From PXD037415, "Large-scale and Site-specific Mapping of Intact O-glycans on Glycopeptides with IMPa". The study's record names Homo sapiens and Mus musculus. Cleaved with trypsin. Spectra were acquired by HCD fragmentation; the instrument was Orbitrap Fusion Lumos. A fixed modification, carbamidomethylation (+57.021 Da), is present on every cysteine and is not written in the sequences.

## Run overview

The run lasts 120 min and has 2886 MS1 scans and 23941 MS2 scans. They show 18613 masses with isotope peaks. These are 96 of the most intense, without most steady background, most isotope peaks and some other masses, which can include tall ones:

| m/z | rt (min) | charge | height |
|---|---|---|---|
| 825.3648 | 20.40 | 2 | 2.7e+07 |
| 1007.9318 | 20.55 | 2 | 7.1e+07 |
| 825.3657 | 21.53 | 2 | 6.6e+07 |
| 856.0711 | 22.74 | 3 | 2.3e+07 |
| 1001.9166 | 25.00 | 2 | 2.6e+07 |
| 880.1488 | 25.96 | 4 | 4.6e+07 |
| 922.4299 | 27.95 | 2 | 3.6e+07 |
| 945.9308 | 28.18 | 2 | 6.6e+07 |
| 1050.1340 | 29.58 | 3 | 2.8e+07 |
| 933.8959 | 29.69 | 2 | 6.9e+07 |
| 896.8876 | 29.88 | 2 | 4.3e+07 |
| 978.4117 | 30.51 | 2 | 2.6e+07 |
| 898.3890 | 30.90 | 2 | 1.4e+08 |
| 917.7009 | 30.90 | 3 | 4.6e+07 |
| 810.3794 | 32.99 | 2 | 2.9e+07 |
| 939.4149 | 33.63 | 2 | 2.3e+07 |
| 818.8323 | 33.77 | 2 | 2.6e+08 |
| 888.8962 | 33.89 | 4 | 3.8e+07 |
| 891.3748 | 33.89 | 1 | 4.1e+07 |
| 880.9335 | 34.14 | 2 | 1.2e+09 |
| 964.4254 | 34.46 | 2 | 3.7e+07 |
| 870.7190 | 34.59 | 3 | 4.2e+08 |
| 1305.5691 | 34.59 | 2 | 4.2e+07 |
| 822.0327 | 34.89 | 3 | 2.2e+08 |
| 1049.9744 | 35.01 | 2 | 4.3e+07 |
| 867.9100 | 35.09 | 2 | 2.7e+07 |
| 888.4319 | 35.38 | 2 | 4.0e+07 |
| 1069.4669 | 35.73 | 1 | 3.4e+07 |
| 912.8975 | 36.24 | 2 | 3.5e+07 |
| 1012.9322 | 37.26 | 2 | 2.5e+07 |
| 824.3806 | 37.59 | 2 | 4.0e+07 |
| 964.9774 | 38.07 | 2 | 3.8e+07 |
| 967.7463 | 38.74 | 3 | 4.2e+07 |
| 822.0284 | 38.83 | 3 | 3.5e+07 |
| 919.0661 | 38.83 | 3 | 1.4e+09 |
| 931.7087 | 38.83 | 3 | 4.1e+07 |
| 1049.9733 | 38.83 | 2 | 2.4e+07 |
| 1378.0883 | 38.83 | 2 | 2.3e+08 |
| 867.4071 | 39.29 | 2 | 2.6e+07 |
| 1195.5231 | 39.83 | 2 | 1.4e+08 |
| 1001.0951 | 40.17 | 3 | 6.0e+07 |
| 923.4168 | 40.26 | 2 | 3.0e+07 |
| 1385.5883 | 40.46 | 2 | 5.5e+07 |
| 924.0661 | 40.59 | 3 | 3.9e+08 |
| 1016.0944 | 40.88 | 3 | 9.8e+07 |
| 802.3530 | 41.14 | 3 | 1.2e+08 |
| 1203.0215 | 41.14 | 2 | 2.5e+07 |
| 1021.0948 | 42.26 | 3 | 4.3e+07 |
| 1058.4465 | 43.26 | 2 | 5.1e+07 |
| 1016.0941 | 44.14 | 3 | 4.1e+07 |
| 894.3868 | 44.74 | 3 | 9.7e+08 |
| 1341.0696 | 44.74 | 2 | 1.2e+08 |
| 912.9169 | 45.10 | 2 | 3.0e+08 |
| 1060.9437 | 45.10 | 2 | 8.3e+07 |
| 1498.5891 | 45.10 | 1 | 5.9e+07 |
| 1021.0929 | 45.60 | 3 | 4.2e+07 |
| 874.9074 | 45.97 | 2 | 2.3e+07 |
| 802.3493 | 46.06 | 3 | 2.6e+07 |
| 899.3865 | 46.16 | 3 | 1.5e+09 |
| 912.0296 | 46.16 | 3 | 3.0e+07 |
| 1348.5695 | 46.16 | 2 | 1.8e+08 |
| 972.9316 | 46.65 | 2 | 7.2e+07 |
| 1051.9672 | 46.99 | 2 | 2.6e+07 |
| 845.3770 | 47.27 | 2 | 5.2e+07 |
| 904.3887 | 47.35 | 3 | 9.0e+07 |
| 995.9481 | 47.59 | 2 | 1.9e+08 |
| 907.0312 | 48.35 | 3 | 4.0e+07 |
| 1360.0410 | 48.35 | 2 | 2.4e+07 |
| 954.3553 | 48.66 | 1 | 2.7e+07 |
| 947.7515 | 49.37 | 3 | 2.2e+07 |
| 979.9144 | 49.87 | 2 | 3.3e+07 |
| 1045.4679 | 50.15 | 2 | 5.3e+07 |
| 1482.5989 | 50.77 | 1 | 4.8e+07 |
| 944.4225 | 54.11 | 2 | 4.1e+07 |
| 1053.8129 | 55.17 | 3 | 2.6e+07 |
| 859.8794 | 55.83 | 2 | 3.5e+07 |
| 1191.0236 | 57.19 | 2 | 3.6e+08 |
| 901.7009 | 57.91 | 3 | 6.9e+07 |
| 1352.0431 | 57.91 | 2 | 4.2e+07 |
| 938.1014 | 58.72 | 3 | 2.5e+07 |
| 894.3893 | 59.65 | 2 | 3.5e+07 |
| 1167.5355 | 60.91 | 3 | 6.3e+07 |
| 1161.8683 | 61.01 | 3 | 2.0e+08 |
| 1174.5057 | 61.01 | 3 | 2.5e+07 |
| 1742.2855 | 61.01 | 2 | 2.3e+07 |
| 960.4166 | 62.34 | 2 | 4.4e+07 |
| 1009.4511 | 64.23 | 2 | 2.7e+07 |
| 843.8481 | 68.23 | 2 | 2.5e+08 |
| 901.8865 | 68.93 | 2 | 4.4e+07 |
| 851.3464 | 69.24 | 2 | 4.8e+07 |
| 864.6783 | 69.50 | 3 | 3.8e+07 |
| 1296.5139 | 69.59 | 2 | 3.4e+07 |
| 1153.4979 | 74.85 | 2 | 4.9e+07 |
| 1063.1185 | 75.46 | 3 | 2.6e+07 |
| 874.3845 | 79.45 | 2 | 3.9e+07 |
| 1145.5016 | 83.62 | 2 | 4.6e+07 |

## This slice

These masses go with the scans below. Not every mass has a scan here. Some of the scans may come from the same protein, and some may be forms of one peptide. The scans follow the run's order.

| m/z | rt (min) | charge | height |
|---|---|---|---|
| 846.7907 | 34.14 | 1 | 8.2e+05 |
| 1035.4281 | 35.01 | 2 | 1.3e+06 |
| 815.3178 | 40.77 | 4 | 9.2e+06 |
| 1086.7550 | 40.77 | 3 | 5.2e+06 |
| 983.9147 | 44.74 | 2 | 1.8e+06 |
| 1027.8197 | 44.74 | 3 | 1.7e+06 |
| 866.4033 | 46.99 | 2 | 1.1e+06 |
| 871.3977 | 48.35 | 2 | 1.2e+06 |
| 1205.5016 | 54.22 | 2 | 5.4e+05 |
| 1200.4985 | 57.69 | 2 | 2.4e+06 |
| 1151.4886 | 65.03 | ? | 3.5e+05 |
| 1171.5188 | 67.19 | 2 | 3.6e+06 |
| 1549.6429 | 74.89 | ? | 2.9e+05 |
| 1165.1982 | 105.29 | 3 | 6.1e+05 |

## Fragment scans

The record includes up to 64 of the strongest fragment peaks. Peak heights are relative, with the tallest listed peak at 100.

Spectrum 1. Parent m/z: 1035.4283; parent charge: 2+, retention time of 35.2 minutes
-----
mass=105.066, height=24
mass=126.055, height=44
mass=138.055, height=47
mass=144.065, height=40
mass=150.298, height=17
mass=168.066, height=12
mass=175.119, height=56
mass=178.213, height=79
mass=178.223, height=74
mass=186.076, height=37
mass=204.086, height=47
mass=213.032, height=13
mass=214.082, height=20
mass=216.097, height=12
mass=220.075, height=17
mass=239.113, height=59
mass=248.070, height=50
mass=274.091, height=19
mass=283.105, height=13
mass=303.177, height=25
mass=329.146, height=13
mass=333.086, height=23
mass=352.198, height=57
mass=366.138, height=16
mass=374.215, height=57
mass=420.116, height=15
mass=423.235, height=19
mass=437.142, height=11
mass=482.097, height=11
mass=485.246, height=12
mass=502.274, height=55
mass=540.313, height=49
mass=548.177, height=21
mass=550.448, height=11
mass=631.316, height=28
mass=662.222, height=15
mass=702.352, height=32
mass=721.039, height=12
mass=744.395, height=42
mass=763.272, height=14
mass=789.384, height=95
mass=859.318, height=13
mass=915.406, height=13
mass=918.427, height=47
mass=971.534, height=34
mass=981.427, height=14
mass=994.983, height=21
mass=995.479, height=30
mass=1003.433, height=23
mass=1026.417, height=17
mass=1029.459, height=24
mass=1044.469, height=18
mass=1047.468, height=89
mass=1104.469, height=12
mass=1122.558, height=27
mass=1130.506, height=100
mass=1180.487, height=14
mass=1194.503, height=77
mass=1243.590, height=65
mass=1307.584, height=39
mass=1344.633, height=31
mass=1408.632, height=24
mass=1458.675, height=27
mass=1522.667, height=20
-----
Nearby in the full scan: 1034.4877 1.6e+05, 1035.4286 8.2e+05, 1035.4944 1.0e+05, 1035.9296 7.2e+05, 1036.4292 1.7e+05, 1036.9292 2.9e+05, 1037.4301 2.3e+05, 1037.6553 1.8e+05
What each peak is: 1130.506 y10-CH4SO | 789.384 y7 | 1047.468 y9 | 1194.503 y10 | 1243.590 y11-CH4SO | 374.215 y3 | 175.119 y1 | 502.274 y4 | 248.070 b2 | 918.427 y8 | 1307.584 y11 | 702.352 y6 | 1344.633 y12-CH4SO | 631.316 y5 | 1458.675 y13-CH4SO | 303.177 y2 | 1408.632 y12 | 1029.459 y9-H2O | 1003.433 p-CH4SO++ | 333.086 int(CGD) | 548.177 b5 | 1522.667 y13 | 1026.417 p-H2O++ | 220.075 a2 | 420.116 b4 | 662.222 b6 | 763.272 b7 | 859.318 b8-NH3 | 329.146 int(AEQ) | 485.246 y4-NH3 | 216.097 int(NT)
Likeliest peptide: SCGDQNTLM[+15.9949]EESAEQAQR
Certainty: 99%
From: Dynamin-1 (DNM1, Q05193, Homo sapiens)

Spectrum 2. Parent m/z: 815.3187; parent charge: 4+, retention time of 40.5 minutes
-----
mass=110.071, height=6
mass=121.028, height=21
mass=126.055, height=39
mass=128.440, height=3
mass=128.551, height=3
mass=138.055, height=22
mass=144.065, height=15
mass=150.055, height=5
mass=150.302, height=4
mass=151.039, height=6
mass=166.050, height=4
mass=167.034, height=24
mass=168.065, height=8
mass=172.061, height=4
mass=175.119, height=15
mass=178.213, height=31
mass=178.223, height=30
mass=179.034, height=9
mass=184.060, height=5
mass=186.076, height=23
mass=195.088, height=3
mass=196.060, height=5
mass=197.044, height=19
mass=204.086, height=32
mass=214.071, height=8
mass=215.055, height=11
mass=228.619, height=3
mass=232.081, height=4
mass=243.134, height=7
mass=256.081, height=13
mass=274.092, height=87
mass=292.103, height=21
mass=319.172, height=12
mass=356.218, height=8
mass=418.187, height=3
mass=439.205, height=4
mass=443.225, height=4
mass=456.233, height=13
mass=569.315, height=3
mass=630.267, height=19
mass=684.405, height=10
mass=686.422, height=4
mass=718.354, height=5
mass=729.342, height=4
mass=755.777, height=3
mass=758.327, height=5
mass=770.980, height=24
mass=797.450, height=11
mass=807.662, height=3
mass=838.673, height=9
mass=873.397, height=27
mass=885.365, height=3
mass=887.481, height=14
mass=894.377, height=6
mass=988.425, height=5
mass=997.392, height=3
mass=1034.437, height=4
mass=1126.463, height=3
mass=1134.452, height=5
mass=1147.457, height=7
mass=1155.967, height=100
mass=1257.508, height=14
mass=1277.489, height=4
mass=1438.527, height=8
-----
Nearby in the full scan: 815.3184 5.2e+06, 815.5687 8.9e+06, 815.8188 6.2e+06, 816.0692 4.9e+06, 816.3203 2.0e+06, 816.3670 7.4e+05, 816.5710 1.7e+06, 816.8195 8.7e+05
What each peak is: 1155.967 Y0++ | 274.092 NeuAc-H2O oxonium | 204.086 HexNAc oxonium | 873.397 y8 | 770.980 Y0+++ | 186.076 HexNAc-H2O oxonium | 138.055 HexNAc fragment oxonium | 292.103 NeuAc oxonium | 630.267 b5 | 175.119 y1 | 144.065 HexNAc fragment oxonium | 1257.508 Y1++ | 456.233 y4 | 319.172 y3 | 838.673 Y1+++ | 168.065 HexNAc-2H2O oxonium | 1438.527 b11 | 110.071 imm. H | 758.327 b6 | 988.425 y9 | 1034.437 b8 | 729.342 y6 | 1277.489 y11 | 439.205 y4-NH3 | 418.187 b3 | 228.619 y4++ | 569.315 y5 | 195.088 int(HG)
Likeliest peptide: TCRPDQFECEDGSCIHGSR + O-linked sugar of composition HexNAc1Hex1NeuAc2 (+947.323 Da) (site open)
Certainty: 90%
From: Very low-density lipoprotein receptor (VLDLR, P98155, Homo sapiens)

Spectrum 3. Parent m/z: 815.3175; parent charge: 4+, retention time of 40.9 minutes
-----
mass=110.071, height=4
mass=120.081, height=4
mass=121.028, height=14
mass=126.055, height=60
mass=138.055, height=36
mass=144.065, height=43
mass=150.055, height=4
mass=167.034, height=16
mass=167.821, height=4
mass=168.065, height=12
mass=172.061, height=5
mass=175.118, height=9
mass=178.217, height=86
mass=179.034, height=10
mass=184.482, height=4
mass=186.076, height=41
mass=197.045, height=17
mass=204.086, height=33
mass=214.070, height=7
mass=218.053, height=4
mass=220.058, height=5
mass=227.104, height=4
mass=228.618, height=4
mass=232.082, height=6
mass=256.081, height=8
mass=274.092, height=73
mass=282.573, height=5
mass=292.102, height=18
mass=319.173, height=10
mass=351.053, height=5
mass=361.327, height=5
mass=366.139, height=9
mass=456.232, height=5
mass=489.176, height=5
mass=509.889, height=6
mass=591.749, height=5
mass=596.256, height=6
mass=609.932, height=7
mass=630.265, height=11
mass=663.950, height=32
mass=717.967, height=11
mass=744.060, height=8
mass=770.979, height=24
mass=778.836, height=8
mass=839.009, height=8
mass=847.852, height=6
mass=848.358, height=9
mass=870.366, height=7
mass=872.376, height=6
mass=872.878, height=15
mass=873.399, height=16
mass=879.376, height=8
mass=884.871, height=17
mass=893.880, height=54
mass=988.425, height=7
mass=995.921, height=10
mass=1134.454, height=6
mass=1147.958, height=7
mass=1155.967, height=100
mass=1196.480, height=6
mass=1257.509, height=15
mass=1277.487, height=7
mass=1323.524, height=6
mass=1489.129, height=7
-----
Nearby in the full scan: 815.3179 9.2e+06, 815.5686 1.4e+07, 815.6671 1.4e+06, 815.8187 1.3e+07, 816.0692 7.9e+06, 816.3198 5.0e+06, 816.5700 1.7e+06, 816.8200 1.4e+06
What each peak is: none
Likeliest peptide: no reliable match

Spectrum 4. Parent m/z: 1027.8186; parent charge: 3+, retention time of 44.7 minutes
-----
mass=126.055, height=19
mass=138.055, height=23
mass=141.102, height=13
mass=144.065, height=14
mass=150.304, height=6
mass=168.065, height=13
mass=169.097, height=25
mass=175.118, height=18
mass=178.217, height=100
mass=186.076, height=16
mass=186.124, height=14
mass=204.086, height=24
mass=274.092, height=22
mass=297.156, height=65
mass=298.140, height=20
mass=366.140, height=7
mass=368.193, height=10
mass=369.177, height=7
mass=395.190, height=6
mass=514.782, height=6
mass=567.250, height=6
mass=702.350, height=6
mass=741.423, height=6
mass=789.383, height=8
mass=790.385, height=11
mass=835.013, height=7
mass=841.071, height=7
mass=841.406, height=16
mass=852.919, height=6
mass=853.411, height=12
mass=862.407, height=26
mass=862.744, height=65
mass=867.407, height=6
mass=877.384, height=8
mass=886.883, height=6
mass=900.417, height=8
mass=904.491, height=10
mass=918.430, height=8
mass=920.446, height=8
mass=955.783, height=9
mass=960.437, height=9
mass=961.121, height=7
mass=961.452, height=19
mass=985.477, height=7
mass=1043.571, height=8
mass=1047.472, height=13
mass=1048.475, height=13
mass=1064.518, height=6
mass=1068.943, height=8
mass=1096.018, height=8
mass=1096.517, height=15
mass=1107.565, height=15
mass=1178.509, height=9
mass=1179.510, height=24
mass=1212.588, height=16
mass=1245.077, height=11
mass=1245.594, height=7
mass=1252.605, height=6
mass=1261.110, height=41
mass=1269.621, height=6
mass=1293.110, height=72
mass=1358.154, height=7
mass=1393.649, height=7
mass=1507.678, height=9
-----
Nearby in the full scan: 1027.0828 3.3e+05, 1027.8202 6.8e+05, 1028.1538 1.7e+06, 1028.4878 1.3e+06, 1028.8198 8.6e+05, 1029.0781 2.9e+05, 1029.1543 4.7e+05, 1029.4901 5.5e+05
What each peak is: 1293.110 y27++ | 1261.110 y27-CH4SO++ | 298.140 b3 | 961.452 y30+++ 13C | 175.118 y1 | 1096.517 y23++ 13C | 1096.018 y23++ | 961.121 y30+++ | 369.177 b4 | 852.919 y17++
Likeliest peptide: [+42.0106]-SAPAQPPAEGTEGAAPGGGPPGPPPNM[+15.9949]TSNRR
Certainty: 55%
From: Vesicle-associated membrane protein 1 (Vamp1, Q62442, Mus musculus), if the peptide is right

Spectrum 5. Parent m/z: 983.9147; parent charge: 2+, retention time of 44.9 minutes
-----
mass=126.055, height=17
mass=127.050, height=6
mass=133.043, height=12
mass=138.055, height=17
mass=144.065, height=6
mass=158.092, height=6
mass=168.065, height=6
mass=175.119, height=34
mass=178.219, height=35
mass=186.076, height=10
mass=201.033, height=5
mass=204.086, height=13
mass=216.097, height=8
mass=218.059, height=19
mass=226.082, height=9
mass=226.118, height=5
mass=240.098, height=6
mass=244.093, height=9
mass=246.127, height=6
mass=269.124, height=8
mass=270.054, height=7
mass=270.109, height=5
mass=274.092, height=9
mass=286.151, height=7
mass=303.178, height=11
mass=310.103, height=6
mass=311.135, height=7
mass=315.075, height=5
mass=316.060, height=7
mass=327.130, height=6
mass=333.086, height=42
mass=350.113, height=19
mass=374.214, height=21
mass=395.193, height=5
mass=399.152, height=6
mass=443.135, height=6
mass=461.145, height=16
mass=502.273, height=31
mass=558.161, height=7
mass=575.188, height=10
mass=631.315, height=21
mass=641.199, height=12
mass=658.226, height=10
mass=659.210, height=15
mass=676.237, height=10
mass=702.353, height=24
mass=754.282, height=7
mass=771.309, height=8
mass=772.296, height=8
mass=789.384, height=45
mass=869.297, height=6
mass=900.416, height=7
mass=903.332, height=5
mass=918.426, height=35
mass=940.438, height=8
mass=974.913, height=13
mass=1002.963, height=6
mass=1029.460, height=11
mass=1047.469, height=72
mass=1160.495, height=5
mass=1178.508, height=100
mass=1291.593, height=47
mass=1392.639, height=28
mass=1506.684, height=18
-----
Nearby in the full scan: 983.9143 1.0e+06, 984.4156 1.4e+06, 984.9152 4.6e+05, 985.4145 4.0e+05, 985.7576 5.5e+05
Relative to scan 1, the neutral mass is about 103.03 Da lighter. Recurring here: that scan's y2, y3, y4, y5, y6, y7, y8 and y9.
What each peak is: 1178.508 y10 | 1047.469 y9 | 1291.593 y11 | 789.384 y7 | 333.086 b3 | 918.426 y8 | 175.119 y1 | 502.273 y4 | 1392.639 y12 | 702.353 y6 | 631.315 y5 | 374.214 y3 | 218.059 b2 | 1506.684 y13 | 461.145 b4 | 659.210 b6-NH3 | 974.913 p-H2O++ | 133.043 a1 | 303.178 y2 | 1029.460 y9-H2O | 676.237 b6 | 658.226 b6-H2O | 575.188 b5 | 244.093 int(DQ) | 772.296 b7-NH3 | 216.097 int(NT) | 771.309 b7-H2O | 286.151 y2-NH3 | 900.416 y8-H2O | 558.161 b5-NH3 | 443.135 b4-H2O | 158.092 y1-NH3 | 1160.495 y10-H2O | 903.332 b8-NH3 | 315.075 b3-H2O
Likeliest peptide: CGDQNTLMEESAEQAQR
Certainty: 99%
From: Dynamin-1 (DNM1, Q05193, Homo sapiens)

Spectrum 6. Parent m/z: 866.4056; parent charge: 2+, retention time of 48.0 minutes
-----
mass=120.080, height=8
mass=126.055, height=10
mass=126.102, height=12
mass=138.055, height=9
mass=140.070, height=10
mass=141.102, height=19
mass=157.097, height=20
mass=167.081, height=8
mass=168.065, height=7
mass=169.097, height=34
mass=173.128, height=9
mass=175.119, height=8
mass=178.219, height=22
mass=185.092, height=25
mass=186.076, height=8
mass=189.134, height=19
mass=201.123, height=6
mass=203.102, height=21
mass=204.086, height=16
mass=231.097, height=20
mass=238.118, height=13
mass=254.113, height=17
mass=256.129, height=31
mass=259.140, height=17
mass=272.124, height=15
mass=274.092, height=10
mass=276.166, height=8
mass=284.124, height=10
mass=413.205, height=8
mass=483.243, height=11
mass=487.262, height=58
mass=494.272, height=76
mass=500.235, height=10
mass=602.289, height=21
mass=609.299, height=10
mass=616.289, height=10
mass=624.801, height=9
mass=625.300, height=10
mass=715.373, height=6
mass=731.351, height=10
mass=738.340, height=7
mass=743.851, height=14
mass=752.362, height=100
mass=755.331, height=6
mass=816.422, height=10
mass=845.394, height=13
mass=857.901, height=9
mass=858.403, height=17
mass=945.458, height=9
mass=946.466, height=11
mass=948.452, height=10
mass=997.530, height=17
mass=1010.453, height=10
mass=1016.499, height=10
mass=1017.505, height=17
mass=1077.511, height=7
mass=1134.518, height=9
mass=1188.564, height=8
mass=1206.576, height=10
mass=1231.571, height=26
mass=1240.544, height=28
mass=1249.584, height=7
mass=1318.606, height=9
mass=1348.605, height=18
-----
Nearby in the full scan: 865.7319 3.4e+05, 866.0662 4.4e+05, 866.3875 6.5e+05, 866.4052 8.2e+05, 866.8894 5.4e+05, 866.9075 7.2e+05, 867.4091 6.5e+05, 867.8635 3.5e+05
What each peak is: 487.262 y5 | 256.129 int(GPT) | 185.092 b2 | 602.289 y6 | 157.097 a2 | 254.113 b3-H2O | 259.140 y2-NH3 | 272.124 b3 | 238.118 int(GPT-H2O) | 500.235 b5 | 1016.499 y10 | 816.422 y8 | 945.458 y9 | 175.119 y1 | 167.081 b2-H2O | 276.166 y2 | 413.205 int(PSLD) | 715.373 y7
Likeliest peptide: SPSLDSEAETLDGGPTR
Certainty: 99%
From: Protein bassoon (Bsn, O88737, Mus musculus)

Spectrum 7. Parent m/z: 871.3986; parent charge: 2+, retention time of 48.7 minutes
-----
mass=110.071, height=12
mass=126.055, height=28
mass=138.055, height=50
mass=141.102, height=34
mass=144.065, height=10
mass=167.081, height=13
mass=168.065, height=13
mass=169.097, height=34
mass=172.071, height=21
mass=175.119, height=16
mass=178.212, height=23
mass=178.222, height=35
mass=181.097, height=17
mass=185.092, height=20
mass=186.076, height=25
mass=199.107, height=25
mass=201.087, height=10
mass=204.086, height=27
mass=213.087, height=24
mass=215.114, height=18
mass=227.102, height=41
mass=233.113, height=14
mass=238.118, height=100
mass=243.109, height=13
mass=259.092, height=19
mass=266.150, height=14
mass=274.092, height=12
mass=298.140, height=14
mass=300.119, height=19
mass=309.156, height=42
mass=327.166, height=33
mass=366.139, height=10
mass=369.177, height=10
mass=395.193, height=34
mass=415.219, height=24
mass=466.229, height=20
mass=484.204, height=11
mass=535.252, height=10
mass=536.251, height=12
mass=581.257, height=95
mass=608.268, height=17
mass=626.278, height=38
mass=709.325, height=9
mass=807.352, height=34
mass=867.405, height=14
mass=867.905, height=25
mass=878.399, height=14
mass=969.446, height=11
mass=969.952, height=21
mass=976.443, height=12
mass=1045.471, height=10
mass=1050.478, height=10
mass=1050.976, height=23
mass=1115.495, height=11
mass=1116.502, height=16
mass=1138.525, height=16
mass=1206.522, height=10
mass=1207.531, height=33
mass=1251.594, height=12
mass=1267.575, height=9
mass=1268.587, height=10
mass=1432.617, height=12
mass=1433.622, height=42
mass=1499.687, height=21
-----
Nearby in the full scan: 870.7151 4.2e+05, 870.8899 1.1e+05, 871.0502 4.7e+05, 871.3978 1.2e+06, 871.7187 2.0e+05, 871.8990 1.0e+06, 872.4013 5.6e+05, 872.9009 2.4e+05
What each peak is: 1499.687 y16 | 172.071 b3 | 215.114 a4 | 233.113 y2 | 243.109 b4 | 1251.594 b16 | 709.325 b10
Likeliest peptide: GGGAPPSGGASSGPTIEEVD
Certainty: 75%
From: Heat shock cognate 71 kDa protein (HSPA8, P11142, Homo sapiens), if the peptide is right

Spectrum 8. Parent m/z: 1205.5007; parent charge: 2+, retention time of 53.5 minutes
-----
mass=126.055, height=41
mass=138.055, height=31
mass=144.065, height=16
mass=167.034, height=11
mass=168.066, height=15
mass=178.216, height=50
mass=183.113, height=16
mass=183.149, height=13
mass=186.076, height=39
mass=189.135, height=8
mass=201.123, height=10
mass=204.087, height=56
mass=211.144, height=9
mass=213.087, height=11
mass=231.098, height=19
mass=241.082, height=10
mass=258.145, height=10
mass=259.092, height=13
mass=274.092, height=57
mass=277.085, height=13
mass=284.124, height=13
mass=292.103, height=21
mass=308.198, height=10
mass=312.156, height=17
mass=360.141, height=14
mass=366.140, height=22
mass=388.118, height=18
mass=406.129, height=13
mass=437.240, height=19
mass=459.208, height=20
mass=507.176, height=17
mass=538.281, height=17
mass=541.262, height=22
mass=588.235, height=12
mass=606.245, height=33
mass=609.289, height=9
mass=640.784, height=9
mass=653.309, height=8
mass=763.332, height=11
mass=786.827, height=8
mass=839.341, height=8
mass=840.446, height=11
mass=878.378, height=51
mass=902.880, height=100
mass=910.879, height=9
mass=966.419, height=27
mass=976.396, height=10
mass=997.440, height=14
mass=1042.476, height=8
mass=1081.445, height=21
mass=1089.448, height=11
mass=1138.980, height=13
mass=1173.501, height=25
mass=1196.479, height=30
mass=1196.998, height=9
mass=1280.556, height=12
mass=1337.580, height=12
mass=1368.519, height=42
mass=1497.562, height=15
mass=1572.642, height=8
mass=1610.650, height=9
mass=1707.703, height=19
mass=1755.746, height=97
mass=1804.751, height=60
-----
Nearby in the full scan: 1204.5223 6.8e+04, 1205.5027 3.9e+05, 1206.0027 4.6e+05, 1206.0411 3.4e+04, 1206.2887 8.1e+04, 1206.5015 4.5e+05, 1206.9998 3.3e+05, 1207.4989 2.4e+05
What each peak is: 902.880 y16++ | 1804.751 y16 | 1368.519 y12 | 606.245 b5 | 1196.479 y10 | 966.419 y8 | 1173.501 p-CH4SO++ | 1081.445 y9 | 459.208 b4 | 437.240 int(PPLE) | 1707.703 y15 | 388.118 int(EEM[+15.9949]-H2O) | 312.156 b3-H2O | 507.176 int(TEEM[+15.9949]) | 183.113 b2-H2O | 1497.562 y13 | 360.141 int(TEE) | 406.129 int(EEM[+15.9949]) | 1138.980 b20++ | 588.235 b5-H2O | 1089.448 b19++ | 201.123 b2 | 976.396 y17++ | 308.198 int(PPL) | 1610.650 y14 | 609.289 int(PPLEGD) | 1042.476 b9
Likeliest peptide: VTEEM[+15.9949]PPLEGDDDTSRMEEVD
Certainty: 99%
From: Heat shock protein HSP 90-alpha (HSP90AA1, P07900, Homo sapiens)

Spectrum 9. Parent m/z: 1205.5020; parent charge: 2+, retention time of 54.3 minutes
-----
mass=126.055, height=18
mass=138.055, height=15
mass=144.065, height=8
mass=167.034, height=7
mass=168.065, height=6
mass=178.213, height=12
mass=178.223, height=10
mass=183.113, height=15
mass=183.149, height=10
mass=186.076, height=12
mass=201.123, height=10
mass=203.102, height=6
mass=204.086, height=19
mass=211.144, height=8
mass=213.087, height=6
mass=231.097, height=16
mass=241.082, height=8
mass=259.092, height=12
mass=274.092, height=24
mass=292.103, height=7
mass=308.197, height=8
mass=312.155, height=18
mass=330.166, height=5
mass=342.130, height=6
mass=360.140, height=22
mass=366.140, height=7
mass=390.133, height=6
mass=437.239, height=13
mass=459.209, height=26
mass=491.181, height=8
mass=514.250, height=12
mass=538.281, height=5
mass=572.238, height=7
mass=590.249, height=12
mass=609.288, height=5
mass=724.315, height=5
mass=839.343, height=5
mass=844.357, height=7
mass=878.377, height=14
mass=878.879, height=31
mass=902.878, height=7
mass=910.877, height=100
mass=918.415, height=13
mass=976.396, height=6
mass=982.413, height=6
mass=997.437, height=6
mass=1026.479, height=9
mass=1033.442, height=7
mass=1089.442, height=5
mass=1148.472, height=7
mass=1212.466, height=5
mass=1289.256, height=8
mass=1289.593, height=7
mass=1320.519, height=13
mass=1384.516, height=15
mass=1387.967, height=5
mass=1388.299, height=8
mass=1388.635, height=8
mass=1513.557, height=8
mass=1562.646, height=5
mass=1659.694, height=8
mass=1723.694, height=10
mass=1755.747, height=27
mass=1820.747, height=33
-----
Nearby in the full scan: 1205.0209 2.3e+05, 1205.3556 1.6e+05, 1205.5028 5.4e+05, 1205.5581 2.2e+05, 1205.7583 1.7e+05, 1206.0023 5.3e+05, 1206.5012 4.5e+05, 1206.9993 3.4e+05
Same precursor as scan 8. A modification may sit on another residue here, which would move the fragments between the two sites. Recurring here: scan 8's b2, b4, b19++ and y17++.
What each peak is: 910.877 y16++ | 1820.747 y16 | 878.879 y16-CH4SO++ | 1755.747 b16-NH3 | 459.209 b4 | 360.140 int(TEE) | 312.155 b3-H2O | 231.097 int(TE) | 1384.516 y12 | 183.113 b2-H2O | 878.377 b16-NH3++ | 1320.519 y12-CH4SO | 918.415 y8-CH4SO | 437.239 int(PPLE) | 590.249 b5 | 259.092 int(EE) | 201.123 b2 | 1723.694 y15 | 183.149 int(PL-CO) | 1026.479 b9 | 1659.694 y15-CH4SO | 211.144 int(PL) | 241.082 int(EE-H2O) | 491.181 int(TEEM) | 1513.557 y13 | 308.197 int(PPL) | 1033.442 y9-CH4SO | 1148.472 y10-CH4SO | 572.238 b5-H2O | 213.087 int(TE-H2O) | 976.396 y17++ | 982.413 y8 | 203.102 int(TE-CO) | 390.133 int(EEM) | 342.130 int(TEE-H2O) | 330.166 b3 | 609.288 int(PPLEGD) | 1212.466 y10 | 1089.442 b19++ | 1562.646 y14-CH4SO
Likeliest peptide: VTEEMPPLEGDDDTSRM[+15.9949]EEVD
Certainty: 99%
From: Heat shock protein HSP 90-alpha (HSP90AA1, P07900, Homo sapiens)

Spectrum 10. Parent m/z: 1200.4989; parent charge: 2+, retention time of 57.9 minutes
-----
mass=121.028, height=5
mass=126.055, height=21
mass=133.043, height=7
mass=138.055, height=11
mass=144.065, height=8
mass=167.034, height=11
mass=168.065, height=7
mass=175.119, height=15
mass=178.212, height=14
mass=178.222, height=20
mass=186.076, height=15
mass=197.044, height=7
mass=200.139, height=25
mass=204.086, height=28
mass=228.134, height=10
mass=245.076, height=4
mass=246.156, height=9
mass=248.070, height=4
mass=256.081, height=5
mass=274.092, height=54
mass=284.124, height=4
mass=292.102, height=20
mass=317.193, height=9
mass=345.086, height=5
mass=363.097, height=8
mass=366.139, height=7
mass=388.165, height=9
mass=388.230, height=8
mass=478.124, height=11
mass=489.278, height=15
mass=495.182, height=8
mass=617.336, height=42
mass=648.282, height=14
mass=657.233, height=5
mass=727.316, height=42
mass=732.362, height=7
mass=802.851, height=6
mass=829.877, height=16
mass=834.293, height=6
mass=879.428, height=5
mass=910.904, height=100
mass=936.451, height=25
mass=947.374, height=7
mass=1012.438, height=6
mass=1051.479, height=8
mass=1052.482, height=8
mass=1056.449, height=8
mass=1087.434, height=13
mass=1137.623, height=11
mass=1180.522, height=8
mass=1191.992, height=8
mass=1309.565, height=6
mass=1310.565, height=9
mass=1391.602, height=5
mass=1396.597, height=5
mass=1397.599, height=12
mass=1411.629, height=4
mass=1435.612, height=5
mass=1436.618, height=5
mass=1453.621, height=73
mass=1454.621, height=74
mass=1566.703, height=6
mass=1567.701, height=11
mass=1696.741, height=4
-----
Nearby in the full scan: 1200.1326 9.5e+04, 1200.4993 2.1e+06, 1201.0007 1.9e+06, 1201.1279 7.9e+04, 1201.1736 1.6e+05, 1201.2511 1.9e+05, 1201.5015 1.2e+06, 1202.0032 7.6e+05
What each peak is: 1454.621 y15 13C | 1453.621 y15 | 617.336 y7 | 727.316 y15++ | 200.139 a2 | 936.451 y10 | 489.278 y5 | 175.119 y1 | 1567.701 y16 13C | 478.124 int(CSDD) | 228.134 b2 | 388.165 b3 | 317.193 y3 | 1310.565 y13 13C | 246.156 y2 | 1180.522 y12 | 1052.482 y11 13C | 1191.992 p-NH3++ | 388.230 y4 | 363.097 int(CSD) | 1051.479 y11 | 732.362 y8 | 133.043 imm. C(cam) | 947.374 b8 | 1309.565 y13 | 834.293 b7 | 1566.703 y16 | 1396.597 y14 | 1436.618 y15-H2O 13C | 345.086 int(CSD-H2O) | 1435.612 y15-H2O | 879.428 y9
Likeliest peptide: NICSDDELGSEEDGFDGATAAAR
Certainty: 99%
From: Protein phosphatase 3 catalytic subunit alpha (PPP3CA, Q08209, Homo sapiens)

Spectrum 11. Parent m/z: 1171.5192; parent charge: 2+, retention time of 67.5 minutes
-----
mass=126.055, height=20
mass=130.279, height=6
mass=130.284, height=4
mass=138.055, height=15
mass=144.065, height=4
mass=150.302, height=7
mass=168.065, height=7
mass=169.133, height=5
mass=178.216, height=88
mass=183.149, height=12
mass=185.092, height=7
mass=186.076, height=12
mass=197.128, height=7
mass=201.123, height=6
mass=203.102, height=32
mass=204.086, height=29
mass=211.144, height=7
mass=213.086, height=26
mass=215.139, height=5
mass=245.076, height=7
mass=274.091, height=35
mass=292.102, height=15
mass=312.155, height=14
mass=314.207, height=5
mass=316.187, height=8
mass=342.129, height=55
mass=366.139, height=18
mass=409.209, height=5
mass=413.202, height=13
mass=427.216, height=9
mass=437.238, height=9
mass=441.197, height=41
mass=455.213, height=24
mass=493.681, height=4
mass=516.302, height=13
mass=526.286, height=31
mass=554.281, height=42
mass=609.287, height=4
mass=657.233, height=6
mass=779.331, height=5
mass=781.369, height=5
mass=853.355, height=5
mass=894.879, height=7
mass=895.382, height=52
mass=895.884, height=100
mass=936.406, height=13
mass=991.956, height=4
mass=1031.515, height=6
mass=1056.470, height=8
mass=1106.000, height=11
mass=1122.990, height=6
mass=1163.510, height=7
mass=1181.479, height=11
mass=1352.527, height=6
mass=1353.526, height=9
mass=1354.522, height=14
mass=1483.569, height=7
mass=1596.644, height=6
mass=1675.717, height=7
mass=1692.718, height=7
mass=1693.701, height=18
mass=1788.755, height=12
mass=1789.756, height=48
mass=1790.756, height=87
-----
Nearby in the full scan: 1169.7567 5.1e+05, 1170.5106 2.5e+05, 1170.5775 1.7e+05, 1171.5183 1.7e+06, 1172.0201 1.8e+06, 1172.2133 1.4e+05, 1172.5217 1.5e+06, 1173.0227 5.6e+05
What each peak is: 554.281 b5 | 441.197 b4 | 526.286 a5 | 1354.522 y12 13C2 | 312.155 b3 | 936.406 y8 | 413.202 a4 | 1788.755 y16 | 1353.526 y12 13C | 197.128 b2 | 894.879 y16++ | 1352.527 y12 | 169.133 a2
Likeliest peptide: VPDEIPPLEGDEDASRMEEVD
Certainty: 85%
From: Heat shock protein HSP 90-beta (HSP90AB1, P08238, Homo sapiens) (or a close relative)

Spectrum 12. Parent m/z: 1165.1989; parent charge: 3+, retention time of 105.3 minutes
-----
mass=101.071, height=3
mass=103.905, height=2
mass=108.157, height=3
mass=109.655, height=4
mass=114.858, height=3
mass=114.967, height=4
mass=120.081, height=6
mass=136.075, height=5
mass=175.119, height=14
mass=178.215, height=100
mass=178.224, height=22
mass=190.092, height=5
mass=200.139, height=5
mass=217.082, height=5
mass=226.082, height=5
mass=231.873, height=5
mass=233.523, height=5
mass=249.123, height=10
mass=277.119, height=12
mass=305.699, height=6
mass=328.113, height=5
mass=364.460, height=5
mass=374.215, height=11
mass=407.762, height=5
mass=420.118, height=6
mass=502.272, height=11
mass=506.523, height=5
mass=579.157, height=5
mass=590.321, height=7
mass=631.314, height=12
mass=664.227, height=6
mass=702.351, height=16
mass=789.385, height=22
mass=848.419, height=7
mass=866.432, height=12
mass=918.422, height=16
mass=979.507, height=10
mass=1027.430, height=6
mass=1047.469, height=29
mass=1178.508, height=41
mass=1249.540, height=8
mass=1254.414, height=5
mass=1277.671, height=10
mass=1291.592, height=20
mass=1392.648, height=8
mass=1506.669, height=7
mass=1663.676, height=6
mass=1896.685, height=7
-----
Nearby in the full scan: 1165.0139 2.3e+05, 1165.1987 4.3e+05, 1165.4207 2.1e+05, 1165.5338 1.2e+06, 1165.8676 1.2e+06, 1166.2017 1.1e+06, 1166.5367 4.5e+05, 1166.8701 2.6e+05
Against scan 5, the neutral mass is about 1526.76 Da heavier. Recurring here: that scan's y6, y7, y8, y9, y10, y11, y12 and y13.
What each peak is: 1178.508 y10 | 1047.469 y9 | 789.385 y7 | 1291.592 y11 | 918.422 y8 | 702.351 y6 | 175.119 y1 | 866.432 b7 | 631.314 y5 | 277.119 b2 | 502.272 y4 | 374.215 y3 | 1277.671 b11 | 979.507 b8 | 249.123 a2 | 1249.540 y22-NH3++ | 1392.648 y12 | 1506.669 y13 | 848.419 b7-H2O | 1027.430 y18++ | 420.118 int(SCGD) | 120.081 imm. F | 217.082 int(SE) | 136.075 imm. Y | 101.071 imm. Q
Likeliest peptide: EFIFSELLANLYSCGDQNTLMEESAEQAQR
Certainty: 99%
From: Dynamin-1 (DNM1, Q05193, Homo sapiens)

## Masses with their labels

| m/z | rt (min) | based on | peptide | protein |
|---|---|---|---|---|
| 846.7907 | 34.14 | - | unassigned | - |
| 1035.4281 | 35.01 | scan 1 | SCGDQNTLM[+15.9949]EESAEQAQR | DNM1 |
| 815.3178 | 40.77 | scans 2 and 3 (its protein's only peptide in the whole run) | TCRPDQFECEDGSCIHGSR and O-linked sugar of composition HexNAc1Hex1NeuAc2 (+947.323 Da), position not fixed by the fragments | VLDLR (rests on one peptide) |
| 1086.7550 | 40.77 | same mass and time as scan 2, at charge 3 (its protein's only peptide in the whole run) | TCRPDQFECEDGSCIHGSR plus O-linked sugar of composition HexNAc1Hex1NeuAc2 (+947.323 Da), site not determined | VLDLR (rests on one peptide) |
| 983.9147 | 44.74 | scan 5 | CGDQNTLMEESAEQAQR | DNM1 |
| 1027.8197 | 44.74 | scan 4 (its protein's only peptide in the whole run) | [+42.0106]-SAPAQPPAEGTEGAAPGGGPPGPPPNM[+15.9949]TSNRR (uncertain) | Vamp1, if the peptide is right (rests on one peptide) |
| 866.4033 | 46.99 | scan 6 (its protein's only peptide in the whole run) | SPSLDSEAETLDGGPTR | Bsn (rests on one peptide) |
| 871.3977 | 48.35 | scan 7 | GGGAPPSGGASSGPTIEEVD (uncertain) | HSPA8, if the peptide is right |
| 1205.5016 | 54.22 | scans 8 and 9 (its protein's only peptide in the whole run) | VTEEM[+15.9949]PPLEGDDDTSRMEEVD | HSP90AA1 (rests on one peptide) |
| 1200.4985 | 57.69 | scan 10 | NICSDDELGSEEDGFDGATAAAR | PPP3CA |
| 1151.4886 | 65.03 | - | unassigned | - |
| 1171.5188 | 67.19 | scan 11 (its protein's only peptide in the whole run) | VPDEIPPLEGDEDASRMEEVD | HSP90AB1 (or a close relative) (rests on one peptide) |
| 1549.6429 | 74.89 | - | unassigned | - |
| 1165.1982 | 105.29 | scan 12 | EFIFSELLANLYSCGDQNTLMEESAEQAQR | DNM1 |

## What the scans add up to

- Scans 1, 5 and 12: 3 peptides of Dynamin-1 (DNM1, Q05193, Homo sapiens). These scans cover residues 695-724 of its 864 residues.